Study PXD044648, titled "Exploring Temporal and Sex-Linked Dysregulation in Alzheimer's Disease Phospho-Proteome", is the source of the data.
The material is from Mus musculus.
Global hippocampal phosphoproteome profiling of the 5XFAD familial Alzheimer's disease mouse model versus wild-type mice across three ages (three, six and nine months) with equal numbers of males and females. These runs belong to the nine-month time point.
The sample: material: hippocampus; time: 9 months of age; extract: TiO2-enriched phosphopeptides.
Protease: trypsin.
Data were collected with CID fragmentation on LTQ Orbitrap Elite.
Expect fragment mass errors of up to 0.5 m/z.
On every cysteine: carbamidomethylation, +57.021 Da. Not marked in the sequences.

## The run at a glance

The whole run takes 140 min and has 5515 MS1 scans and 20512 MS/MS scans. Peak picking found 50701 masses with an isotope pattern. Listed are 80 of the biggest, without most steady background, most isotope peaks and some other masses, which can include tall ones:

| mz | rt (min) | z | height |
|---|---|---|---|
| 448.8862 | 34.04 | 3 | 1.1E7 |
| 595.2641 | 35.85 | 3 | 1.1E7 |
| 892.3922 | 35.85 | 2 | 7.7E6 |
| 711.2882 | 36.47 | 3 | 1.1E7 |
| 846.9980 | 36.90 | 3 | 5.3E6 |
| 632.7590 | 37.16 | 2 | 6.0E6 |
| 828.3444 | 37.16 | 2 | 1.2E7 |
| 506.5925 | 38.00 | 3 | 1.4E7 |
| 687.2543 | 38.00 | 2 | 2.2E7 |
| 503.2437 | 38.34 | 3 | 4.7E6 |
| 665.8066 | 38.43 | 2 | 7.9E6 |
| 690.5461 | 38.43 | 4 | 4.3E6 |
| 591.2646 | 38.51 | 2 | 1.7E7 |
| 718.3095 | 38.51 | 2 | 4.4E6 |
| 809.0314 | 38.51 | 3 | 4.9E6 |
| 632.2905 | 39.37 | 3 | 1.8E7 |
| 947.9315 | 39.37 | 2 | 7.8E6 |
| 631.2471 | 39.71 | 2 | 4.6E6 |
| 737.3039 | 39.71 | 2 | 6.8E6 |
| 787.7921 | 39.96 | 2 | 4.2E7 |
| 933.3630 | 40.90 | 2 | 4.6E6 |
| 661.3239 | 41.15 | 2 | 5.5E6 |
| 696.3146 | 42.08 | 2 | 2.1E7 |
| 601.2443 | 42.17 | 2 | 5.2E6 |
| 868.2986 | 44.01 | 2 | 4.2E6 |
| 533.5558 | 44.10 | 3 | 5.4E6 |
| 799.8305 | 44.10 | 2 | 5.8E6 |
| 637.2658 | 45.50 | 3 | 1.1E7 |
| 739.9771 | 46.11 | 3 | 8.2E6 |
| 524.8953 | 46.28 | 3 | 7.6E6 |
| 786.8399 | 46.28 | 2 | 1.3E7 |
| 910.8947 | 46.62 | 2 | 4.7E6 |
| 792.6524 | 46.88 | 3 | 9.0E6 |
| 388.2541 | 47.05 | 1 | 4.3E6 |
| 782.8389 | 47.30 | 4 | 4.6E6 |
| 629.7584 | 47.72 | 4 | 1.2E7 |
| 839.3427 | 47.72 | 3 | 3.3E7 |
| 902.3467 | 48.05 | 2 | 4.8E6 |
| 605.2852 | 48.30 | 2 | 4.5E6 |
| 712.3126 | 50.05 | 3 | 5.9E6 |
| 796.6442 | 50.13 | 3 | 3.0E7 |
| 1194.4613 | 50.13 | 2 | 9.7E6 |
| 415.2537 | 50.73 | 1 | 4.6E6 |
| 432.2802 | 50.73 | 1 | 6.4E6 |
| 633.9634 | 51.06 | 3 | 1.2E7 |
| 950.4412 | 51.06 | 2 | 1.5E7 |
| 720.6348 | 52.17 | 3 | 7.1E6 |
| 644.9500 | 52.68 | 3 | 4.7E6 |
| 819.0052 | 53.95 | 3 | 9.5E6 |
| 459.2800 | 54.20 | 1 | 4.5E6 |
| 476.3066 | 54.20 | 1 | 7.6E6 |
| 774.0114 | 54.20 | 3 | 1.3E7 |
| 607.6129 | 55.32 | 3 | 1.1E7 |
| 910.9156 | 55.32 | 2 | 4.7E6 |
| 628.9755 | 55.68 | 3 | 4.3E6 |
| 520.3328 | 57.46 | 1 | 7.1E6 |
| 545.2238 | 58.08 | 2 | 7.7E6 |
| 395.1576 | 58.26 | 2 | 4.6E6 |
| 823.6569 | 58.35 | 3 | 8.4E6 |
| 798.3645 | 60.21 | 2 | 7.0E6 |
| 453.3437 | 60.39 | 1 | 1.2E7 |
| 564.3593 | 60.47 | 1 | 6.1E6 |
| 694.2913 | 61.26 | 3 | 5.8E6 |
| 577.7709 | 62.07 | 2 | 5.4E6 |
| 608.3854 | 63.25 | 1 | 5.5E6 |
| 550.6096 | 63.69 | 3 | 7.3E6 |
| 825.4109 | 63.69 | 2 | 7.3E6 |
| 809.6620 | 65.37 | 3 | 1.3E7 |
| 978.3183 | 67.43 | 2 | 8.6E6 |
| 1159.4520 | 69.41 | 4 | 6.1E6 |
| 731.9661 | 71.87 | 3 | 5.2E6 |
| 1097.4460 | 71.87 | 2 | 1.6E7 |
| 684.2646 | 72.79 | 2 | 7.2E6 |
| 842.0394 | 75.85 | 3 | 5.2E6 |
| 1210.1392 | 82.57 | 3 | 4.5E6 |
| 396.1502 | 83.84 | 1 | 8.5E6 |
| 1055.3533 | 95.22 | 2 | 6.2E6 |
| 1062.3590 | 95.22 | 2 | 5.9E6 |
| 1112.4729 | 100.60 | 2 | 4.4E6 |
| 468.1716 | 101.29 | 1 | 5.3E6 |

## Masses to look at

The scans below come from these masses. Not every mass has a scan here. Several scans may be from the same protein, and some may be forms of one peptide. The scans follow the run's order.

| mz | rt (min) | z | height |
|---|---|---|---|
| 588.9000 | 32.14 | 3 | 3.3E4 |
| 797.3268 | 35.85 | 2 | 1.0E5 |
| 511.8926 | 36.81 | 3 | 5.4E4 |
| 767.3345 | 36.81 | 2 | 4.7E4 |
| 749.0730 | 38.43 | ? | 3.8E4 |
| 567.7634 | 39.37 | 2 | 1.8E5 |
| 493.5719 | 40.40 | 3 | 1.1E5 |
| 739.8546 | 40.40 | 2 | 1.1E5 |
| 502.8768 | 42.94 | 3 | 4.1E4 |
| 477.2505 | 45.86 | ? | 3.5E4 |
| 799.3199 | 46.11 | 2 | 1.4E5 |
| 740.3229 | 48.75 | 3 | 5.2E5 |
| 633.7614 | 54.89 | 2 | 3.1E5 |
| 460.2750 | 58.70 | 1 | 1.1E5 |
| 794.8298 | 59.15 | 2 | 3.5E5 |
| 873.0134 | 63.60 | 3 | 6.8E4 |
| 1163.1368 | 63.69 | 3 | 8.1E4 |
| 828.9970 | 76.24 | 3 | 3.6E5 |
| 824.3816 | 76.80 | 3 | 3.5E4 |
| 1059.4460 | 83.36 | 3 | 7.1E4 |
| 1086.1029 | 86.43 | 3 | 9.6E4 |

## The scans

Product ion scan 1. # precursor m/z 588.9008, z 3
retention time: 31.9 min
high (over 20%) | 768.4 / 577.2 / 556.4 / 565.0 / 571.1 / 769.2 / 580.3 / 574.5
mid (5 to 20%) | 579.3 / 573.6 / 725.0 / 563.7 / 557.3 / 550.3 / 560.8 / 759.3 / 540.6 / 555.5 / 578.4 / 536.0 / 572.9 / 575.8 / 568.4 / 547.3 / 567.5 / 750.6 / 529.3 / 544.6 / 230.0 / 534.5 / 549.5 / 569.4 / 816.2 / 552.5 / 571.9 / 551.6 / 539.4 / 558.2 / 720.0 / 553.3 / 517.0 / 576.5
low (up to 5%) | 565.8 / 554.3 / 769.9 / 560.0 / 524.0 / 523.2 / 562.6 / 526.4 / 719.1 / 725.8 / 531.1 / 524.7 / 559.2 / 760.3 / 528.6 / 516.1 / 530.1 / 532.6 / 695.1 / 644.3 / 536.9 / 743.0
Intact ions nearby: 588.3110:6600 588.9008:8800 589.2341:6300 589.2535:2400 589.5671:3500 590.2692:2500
Proposed peptides:
- TQSSSCERDS[Phospho]PSTSR [70%]
- TQSS[Phospho]SCERDSPSTSR [5%]
- none of these [25%]
Same sequence; the site is what is uncertain.
Assigned peaks, assuming the first:
y5: 547.3
y12^2+: 725.0
y13^2+: 768.4
y14^3+: 555.5
b2: 230.0
y5-18: 529.3
y13-18^2+: 759.3
b10-98^2+: 560.8
parent-98^3+: 556.4

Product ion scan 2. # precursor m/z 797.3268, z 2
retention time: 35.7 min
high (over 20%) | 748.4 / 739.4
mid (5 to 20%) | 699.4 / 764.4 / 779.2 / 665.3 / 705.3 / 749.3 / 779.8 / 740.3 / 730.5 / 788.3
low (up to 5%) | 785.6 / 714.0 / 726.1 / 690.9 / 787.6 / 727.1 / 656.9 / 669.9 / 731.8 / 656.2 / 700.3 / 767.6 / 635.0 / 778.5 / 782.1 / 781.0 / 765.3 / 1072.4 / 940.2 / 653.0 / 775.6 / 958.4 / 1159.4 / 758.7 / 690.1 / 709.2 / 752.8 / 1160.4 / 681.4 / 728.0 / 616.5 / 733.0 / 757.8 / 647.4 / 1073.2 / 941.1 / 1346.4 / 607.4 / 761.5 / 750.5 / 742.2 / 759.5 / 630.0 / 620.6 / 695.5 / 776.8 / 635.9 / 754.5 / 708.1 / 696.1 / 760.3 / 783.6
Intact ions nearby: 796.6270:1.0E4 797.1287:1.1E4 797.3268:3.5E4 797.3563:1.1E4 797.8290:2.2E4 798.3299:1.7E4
Proposed peptides:
- S[Phospho]PAVSPSKTS[Phospho]EDTK [45%]
- S[Phospho]PAVSPSKTSEDT[Phospho]K [20%]
- S[Phospho]PAVSPSKT[Phospho]SEDTK [20%]
- none of these [15%]
Same sequence; the site is what is uncertain.
Assigned peaks, assuming the first:
y9: 1072.4
y10: 1159.4
y13^2+: 714.0
y8-17: 958.4
y13-18^2+ or y13-17^2+: 705.3
parent-98^2+: 748.4
parent-18^2+: 788.3
y9 isotope: 1073.2

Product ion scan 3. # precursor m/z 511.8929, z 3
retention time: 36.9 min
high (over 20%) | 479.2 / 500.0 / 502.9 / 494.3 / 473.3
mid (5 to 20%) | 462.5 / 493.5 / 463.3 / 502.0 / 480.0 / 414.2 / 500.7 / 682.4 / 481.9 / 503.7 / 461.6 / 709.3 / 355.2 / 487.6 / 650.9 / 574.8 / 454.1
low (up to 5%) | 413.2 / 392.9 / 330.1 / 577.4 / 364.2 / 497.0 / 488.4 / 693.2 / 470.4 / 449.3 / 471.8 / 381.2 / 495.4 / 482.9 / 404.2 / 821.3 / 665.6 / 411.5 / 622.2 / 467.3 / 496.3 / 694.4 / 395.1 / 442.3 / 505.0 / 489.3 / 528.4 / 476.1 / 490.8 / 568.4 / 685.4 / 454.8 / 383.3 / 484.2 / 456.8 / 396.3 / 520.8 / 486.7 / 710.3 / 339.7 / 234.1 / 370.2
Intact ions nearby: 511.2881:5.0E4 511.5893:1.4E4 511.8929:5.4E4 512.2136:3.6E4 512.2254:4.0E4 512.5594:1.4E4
Proposed peptides:
- SRS[Phospho]PSTESQLM[Oxidation]SK [50%]
- SRSPS[Phospho]TESQLM[Oxidation]SK [20%]
- S[Phospho]RSPSTESQLM[Oxidation]SK [20%]
- SRSPST[Phospho]ESQLM[Oxidation]SK [5%]
Same sequence; the site is what is uncertain.
Assigned peaks, assuming the first:
y2: 234.1
y3: 381.2
y4: 494.3
y6: 709.3
b9-98^2+: 471.8
b10-98^2+: 528.4
parent-98^3+: 479.2
y4 isotope: 495.4
y6 isotope: 710.3

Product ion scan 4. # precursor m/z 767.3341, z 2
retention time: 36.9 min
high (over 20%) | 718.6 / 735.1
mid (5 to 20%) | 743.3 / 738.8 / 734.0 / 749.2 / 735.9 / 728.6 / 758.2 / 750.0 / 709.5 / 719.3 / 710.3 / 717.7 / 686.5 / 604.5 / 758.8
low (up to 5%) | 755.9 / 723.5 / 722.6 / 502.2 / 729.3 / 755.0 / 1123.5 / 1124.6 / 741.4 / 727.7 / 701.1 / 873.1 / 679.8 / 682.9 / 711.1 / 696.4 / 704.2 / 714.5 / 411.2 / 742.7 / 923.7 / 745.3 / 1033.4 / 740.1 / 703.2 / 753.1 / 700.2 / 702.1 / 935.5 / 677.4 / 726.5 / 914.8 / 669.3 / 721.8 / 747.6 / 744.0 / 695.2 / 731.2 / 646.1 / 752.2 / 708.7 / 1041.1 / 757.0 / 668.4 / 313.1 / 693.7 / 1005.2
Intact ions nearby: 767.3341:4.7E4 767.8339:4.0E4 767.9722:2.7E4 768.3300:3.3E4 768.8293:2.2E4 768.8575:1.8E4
Proposed peptides:
- SRS[Phospho]PSTESQLM[Oxidation]SK [75%]
- S[Phospho]RSPSTESQLM[Oxidation]SK [10%]
- none of these [15%]
Same sequence; the site is what is uncertain.
Assigned peaks, assuming the first:
y6: 709.5
y10: 1123.5
b3: 411.2
b6: 696.4
b3-98: 313.1
parent-98^2+: 718.6
parent-18^2+: 758.2
y10 isotope: 1124.6

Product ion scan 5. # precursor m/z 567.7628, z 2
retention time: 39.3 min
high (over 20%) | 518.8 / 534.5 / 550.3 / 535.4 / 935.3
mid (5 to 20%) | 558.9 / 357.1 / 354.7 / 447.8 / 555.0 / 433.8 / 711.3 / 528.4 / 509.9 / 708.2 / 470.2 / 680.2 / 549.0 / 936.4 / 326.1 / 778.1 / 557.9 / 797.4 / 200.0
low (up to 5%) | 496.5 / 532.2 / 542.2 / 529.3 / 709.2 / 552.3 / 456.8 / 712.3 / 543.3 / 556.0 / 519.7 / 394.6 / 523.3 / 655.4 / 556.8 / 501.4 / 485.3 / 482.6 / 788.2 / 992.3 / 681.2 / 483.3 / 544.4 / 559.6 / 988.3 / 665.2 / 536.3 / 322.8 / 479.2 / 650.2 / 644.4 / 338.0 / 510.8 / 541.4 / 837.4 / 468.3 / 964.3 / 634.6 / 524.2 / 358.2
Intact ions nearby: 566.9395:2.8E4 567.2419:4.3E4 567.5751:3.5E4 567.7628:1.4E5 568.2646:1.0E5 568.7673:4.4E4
Proposed peptides:
- AQGS[Phospho]PEQPLK [99%]
Assigned peaks:
y3: 357.1
y4: 485.3
y6: 711.3
y8: 935.3
y9^2+: 532.2
b2: 200.0
b6: 650.2
b9: 988.3
y8-98: 837.4
b4-98: 326.1
b6-98: 552.3
b7-98: 680.2
parent-98^2+: 518.8
parent-18^2+: 558.9
y3 isotope: 358.2
b7-98 isotope: 681.2
y6 isotope: 712.3
y8 isotope: 936.4

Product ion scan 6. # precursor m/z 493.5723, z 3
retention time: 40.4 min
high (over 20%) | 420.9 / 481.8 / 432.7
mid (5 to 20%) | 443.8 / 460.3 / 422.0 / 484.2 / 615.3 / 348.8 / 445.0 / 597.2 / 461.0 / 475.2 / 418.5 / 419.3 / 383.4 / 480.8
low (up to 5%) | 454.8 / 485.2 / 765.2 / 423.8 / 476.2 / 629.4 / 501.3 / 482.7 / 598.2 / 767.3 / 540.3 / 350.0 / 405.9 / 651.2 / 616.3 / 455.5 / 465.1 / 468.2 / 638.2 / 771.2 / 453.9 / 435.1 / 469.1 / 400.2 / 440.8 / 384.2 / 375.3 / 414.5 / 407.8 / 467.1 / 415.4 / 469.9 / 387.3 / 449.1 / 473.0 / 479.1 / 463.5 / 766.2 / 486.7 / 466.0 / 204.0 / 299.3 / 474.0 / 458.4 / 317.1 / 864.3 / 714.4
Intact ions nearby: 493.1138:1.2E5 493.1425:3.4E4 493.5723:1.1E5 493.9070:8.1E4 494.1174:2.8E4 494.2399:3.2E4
Proposed peptides:
- RS[Phospho]PTENVNTPVGK [90%]
- RSPT[Phospho]ENVNTPVGK [10%]
Same sequence; the site is what is uncertain.
Assigned peaks, assuming the first:
y5: 501.3
y6: 615.3
b3: 420.9
b5: 651.2
b6: 765.2
b7^2+: 432.7
b11^2+: 638.2
y5-17: 484.2
y6-18: 597.2
y7-18^2+: 348.8
b3 isotope: 422.0
y5-17 isotope: 485.2
y6-18 isotope: 598.2
y6 isotope: 616.3

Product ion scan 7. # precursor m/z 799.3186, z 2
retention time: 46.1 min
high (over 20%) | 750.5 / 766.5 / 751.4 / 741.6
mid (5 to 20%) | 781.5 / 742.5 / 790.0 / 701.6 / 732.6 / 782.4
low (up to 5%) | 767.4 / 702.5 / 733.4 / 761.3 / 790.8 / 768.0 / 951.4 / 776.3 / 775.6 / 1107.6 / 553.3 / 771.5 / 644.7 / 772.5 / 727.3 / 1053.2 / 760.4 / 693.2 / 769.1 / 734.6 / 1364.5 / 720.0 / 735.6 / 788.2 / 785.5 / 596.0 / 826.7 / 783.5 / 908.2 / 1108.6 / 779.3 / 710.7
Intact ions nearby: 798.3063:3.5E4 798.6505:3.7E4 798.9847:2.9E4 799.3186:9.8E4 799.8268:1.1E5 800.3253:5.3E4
Proposed peptides:
- S[Phospho]RS[Phospho]PSTESQLMSK [40%]
- SRS[Phospho]PSTES[Phospho]QLMSK [15%]
- SRS[Phospho]PS[Phospho]TESQLMSK [5%]
- SRS[Phospho]PST[Phospho]ESQLMSK [5%]
- none of these [35%]
Same sequence; the site is what is uncertain.
Assigned peaks, assuming the first:
b6: 776.3
parent-98^2+: 750.5
parent-18^2+: 790.0

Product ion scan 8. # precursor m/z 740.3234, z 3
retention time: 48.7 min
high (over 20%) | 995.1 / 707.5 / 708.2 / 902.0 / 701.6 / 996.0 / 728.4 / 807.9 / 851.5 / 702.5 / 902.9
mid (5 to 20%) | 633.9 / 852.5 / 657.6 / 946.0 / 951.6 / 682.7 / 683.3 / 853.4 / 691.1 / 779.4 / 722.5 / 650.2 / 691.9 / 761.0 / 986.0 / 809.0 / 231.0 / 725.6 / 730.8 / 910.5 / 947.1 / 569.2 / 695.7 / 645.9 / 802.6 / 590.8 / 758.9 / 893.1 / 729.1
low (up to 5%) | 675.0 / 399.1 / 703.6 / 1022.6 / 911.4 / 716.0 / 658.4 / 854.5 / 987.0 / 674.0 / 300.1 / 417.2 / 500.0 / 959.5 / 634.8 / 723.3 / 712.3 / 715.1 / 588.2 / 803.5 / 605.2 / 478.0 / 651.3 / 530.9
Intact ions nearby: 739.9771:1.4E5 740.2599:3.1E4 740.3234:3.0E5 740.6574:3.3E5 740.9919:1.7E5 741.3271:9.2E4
Proposed peptides:
- TESVTSGPLS[Phospho]PEGSPSKS[Phospho]PSK [50%]
- TESVTSGPLS[Phospho]PEGS[Phospho]PSKSPSK [15%]
- TESVTSGPLS[Phospho]PEGSPSKSPS[Phospho]K [10%]
- TESVTSGPLS[Phospho]PEGSPS[Phospho]KSPSK [10%]
Same sequence; the site is what is uncertain.
Assigned peaks, assuming the first:
y11^2+: 590.8
y14^2+: 779.4
y15^2+: 807.9
y16^2+: 851.5
y17^2+: 902.0
y18^2+: 951.6
y19^2+: 995.1
b2: 231.0
b4: 417.2
b6: 605.2
y7-98: 712.3
y15-98^2+: 758.9
y16-98^2+: 802.6
y19-98^2+: 946.0
parent-98^3+: 707.5

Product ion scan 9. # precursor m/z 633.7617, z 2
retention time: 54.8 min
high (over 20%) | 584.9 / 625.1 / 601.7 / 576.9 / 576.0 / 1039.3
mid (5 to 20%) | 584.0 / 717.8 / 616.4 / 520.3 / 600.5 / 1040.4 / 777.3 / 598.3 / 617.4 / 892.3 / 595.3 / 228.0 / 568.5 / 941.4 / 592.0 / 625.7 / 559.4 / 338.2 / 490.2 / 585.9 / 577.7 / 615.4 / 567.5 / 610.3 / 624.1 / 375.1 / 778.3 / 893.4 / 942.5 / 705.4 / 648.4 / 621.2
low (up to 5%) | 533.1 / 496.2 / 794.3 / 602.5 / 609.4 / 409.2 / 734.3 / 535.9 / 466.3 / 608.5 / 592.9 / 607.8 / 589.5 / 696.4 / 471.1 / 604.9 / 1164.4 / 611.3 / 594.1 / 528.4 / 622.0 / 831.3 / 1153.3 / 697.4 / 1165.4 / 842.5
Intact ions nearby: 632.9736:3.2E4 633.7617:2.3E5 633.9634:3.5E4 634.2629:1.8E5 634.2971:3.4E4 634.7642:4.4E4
Proposed peptides:
- INFDS[Phospho]NSAYR [95%]
Assigned peaks:
y2: 338.2
y3: 409.2
y4: 496.2
y5: 610.3
y6: 777.3
y7: 892.3
y8: 1039.3
y8^2+: 520.3
y9: 1153.3
y9^2+: 576.9
b2: 228.0
b3: 375.1
b4: 490.2
y7-98: 794.3
y8-98: 941.4
y8-98^2+: 471.1
b8-98: 831.3
parent-98^2+: 584.9
parent-18^2+: 625.1
parent-17^2+: 625.7
y5 isotope: 611.3
y6 isotope: 778.3
y7 isotope: 893.4
y8-98 isotope: 942.5
y8 isotope: 1040.4

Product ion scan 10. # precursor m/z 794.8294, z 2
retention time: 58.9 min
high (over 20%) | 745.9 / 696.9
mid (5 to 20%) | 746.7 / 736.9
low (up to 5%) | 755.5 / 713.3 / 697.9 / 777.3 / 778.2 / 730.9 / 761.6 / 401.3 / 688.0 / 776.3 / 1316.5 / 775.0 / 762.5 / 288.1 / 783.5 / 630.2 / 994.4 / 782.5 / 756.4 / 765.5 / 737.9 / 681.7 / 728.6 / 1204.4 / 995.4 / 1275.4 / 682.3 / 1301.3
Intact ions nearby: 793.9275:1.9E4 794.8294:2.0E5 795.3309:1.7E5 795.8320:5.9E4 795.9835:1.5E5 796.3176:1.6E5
Proposed peptides:
- AGGGAGGS[Phospho]GGS[Phospho]GPSAILR [50%]
- AGGGAGGS[Phospho]GGSGPS[Phospho]AILR [35%]
Same sequence; the site is what is uncertain.
Assigned peaks, assuming the first:
y3: 401.3
y7: 713.3
y16^2+: 730.9
y8-98: 782.5
b17-98: 1316.5
parent-98^2+: 745.9

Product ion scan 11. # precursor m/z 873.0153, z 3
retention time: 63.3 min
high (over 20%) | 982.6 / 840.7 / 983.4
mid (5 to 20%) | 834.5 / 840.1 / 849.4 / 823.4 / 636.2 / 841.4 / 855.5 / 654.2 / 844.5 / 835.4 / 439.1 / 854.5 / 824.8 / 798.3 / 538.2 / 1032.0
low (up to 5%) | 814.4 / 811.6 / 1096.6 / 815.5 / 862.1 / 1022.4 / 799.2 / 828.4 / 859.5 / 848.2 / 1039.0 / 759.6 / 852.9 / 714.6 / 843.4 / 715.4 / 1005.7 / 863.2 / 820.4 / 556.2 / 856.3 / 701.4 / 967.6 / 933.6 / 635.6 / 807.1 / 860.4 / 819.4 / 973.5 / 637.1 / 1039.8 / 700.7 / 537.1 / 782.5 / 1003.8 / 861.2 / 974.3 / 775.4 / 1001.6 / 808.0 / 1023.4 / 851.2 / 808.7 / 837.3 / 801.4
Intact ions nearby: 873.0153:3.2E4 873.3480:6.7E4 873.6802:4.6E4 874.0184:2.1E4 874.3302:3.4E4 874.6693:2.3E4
Proposed peptides:
- [Acetyl]-S[Phospho]EDTVPEAAS[Phospho]PPPSQGQHYFDR [70%]
- [Acetyl]-S[Phospho]EDTVPEAASPPPS[Phospho]QGQHYFDR [15%]
- none of these [15%]
Same sequence; the site is what is uncertain.
Assigned peaks, assuming the first:
y17^2+: 982.6
b5: 654.2
b9: 1022.4
b5-18: 636.2
parent-98^3+: 840.7
b5-18 isotope: 637.1
b9 isotope: 1023.4

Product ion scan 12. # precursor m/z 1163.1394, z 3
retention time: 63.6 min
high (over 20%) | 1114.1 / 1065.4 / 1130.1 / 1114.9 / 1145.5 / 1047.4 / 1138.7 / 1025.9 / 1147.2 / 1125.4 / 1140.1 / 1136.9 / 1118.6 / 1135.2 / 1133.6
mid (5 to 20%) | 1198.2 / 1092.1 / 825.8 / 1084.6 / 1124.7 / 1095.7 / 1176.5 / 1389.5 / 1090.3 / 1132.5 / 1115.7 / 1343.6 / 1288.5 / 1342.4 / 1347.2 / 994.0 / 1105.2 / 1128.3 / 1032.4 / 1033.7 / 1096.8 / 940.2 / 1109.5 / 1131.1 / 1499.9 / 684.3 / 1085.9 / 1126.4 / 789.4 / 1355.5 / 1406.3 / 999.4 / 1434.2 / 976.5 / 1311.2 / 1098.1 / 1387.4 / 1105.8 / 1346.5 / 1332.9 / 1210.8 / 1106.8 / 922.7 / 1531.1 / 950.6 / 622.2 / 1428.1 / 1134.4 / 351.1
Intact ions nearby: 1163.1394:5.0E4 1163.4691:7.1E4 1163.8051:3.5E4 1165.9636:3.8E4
Proposed peptides: no reliable match

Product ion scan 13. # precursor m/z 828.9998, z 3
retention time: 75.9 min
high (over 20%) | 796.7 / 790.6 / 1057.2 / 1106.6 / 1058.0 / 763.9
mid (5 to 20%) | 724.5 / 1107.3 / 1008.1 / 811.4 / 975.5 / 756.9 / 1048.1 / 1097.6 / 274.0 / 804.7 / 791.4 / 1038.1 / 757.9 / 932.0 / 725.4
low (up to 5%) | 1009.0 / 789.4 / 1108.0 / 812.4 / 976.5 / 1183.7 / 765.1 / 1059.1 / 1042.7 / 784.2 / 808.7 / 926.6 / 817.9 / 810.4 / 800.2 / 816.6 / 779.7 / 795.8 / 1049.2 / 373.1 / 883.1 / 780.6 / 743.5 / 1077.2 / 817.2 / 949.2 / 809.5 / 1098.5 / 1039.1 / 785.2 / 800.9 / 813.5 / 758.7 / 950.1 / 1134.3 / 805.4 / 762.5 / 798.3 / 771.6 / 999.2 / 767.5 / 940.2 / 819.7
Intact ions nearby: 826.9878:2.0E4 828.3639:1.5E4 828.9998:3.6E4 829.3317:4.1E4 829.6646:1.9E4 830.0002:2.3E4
Proposed peptides:
- SWVYSPLHYSARPAS[Phospho]DGES[Phospho]DT [70%]
- SWVYSPLHYSARPAS[Phospho]DGESDT[Phospho] [10%]
- none of these [20%]
Same sequence; the site is what is uncertain.
Assigned peaks, assuming the first:
y16^2+: 932.0
y17^2+: 975.5
y18^2+: 1057.2
y19^2+: 1106.6
b2: 274.0
b3: 373.1
b12^2+: 724.5
b18^2+: 1042.7
b20^2+: 1183.7
y9-98: 940.2
y18-98^2+: 1008.1
b13-18^2+: 763.9
b19-98^2+: 1077.2
parent-98^3+: 796.7

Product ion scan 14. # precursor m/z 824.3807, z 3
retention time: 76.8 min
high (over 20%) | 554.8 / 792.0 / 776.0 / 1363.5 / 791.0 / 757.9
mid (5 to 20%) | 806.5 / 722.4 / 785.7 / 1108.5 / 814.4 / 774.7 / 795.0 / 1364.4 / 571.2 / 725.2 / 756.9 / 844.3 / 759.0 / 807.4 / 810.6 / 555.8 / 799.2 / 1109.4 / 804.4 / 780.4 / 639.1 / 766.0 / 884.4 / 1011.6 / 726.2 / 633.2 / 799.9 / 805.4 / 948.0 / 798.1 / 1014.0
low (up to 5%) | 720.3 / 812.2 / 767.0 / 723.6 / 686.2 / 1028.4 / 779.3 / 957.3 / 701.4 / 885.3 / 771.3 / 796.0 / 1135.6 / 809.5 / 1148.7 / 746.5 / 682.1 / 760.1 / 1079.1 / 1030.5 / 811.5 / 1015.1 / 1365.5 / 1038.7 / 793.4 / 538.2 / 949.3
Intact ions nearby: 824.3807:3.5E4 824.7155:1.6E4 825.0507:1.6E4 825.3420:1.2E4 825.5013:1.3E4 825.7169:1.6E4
Proposed peptides:
- SQPPS[Phospho]PGLIAS[Phospho]PAPPDLDPEAVR [80%]
- S[Phospho]QPPSPGLIAS[Phospho]PAPPDLDPEAVR [20%]
Same sequence; the site is what is uncertain.
Assigned peaks, assuming the first:
y5: 571.2
y6: 686.2
y10: 1108.5
y10^2+: 554.8
y13^2+: 722.4
y14^2+: 757.9
y15^2+: 814.4
y18^2+: 948.0
b9: 957.3
b10: 1028.4
b13: 1363.5
b15^2+: 779.3
parent-98^3+: 792.0
y10 isotope: 1109.4
b13 isotope: 1364.4

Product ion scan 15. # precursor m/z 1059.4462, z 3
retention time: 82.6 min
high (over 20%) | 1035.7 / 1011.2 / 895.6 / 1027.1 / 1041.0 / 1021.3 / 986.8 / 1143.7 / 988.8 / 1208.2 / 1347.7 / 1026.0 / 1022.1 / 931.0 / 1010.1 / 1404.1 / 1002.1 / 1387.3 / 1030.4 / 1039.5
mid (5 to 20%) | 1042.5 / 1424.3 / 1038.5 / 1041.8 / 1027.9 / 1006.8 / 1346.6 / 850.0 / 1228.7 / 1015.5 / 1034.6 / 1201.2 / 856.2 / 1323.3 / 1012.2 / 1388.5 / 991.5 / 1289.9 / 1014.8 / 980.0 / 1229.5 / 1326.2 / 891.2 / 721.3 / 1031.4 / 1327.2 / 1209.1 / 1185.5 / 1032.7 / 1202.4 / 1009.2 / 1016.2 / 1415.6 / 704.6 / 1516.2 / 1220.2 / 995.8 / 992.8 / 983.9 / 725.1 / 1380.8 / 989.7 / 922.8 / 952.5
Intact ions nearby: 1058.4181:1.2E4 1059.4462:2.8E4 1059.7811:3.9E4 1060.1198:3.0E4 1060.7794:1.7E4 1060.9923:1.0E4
Proposed peptides:
- [Acetyl]-ASESDTEEFYDAPEDVHLGTGYPVGS[Phospho]PGK [90%]
- [Acetyl]-ASESDTEEFYDAPEDVHLGTGY[Phospho]PVGSPGK [5%]
Same sequence; the site is what is uncertain.
Assigned peaks, assuming the first:
y7: 721.3
y10: 1042.5
y14^2+: 725.1
y17^2+: 895.6
y18^2+: 931.0
y19^2+: 988.8
y21^2+: 1143.7
y22^2+: 1208.2
y24^2+: 1323.3
y25^2+: 1380.8
y26^2+: 1424.3
b8: 891.2
b9: 1038.5
b18^2+: 1039.5
b22^2+: 1228.7
y20-98^2+: 1021.3
parent-98^3+: 1027.1

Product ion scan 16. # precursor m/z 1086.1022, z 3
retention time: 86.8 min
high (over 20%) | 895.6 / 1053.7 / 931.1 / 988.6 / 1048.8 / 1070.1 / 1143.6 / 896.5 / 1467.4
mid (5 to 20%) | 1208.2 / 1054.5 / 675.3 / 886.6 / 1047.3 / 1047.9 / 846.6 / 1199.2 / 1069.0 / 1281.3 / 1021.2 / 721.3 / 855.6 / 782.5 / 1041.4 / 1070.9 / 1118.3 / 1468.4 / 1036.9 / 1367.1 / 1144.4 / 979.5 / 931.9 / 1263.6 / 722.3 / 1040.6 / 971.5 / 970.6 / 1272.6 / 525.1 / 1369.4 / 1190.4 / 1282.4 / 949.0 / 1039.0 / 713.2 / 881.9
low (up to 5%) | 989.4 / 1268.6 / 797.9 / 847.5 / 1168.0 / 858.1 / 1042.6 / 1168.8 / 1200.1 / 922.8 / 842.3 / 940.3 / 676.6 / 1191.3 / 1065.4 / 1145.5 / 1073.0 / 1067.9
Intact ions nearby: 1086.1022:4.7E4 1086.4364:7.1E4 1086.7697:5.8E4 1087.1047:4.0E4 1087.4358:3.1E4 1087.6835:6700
Proposed peptides:
- [Acetyl]-ASES[Phospho]DTEEFYDAPEDVHLGTGYPVGS[Phospho]PGK [45%]
- [Acetyl]-AS[Phospho]ESDTEEFYDAPEDVHLGTGYPVGS[Phospho]PGK [35%]
- [Acetyl]-ASESDT[Phospho]EEFYDAPEDVHLGTGYPVGS[Phospho]PGK [5%]
Same sequence; the site is what is uncertain.
Assigned peaks, assuming the first:
y5: 525.1
y7: 721.3
y13^2+: 675.3
y15^2+: 782.5
y17^2+: 895.6
y18^2+: 931.1
y19^2+: 988.6
y20^2+: 1070.1
y21^2+: 1143.6
y22^2+: 1208.2
y23^2+: 1272.6
y28^3+: 1048.8
b6: 713.2
b7: 842.3
b9: 1118.3
b10: 1281.3
b12: 1467.4
y16-98^2+: 797.9
y17-18^2+: 886.6
y18-98^2+: 881.9
y20-98^2+: 1021.2
y22-18^2+: 1199.2
b12-98: 1369.4
b15-98^2+: 855.6
y17-98^2+ or y16^2+: 846.6
parent-98^3+: 1053.7
b10 isotope: 1282.4
b12 isotope: 1468.4

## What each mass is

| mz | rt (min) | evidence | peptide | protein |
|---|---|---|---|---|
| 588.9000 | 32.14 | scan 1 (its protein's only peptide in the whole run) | TQSSSCERDS[Phospho]PSTSR (uncertain) | Cask, if the peptide is right (rests on one peptide) |
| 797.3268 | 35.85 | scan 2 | S[Phospho]PAVSPSKTS[Phospho]EDTK (site uncertain) | Add2 |
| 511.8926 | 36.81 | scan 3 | SRS[Phospho]PSTESQLM[Oxidation]SK (site uncertain) | Add2 |
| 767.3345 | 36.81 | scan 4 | SRS[Phospho]PSTESQLM[Oxidation]SK (site uncertain) | Add2 |
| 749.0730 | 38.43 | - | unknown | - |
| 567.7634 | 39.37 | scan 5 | AQGS[Phospho]PEQPLK | Chd5 |
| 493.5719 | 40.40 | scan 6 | RS[Phospho]PTENVNTPVGK (site uncertain) | Madd |
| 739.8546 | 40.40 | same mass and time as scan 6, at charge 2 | RS[Phospho]PTENVNTPVGK (site uncertain) | Madd |
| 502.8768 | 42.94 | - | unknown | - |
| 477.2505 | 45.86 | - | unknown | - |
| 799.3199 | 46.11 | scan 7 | S[Phospho]RS[Phospho]PSTESQLMSK (only a guess) | Add2, if the peptide is right |
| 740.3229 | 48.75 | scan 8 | TESVTSGPLS[Phospho]PEGSPSKS[Phospho]PSK (site uncertain) | Add2 |
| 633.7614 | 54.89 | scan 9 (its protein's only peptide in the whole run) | INFDS[Phospho]NSAYR | Sucla2 (rests on one peptide) |
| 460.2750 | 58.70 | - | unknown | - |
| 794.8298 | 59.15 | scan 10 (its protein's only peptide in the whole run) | AGGGAGGS[Phospho]GGS[Phospho]GPSAILR (site uncertain) | Cacng8 (rests on one peptide) |
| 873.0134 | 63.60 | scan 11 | [Acetyl]-S[Phospho]EDTVPEAAS[Phospho]PPPSQGQHYFDR (site uncertain) | Add2 |
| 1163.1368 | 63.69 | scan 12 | unknown | - |
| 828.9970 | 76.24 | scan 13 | SWVYSPLHYSARPAS[Phospho]DGES[Phospho]DT (uncertain) | Pip5k1c, if the peptide is right |
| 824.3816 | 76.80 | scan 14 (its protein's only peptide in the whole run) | SQPPS[Phospho]PGLIAS[Phospho]PAPPDLDPEAVR (site uncertain) | Crocc (rests on one peptide) |
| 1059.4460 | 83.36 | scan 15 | [Acetyl]-ASESDTEEFYDAPEDVHLGTGYPVGS[Phospho]PGK (site uncertain) | Wdr44 |
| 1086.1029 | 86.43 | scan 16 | [Acetyl]-ASES[Phospho]DTEEFYDAPEDVHLGTGYPVGS[Phospho]PGK (site uncertain) | Wdr44 |

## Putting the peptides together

- Scans 2, 3, 4, 8 and 11: 4 peptides of Beta-adducin (Add2, Q9QYB8). These scans cover residues 2-23, 528-540, 614-627 and 683-703 of its 725 residues. Scan 7 may belong here too.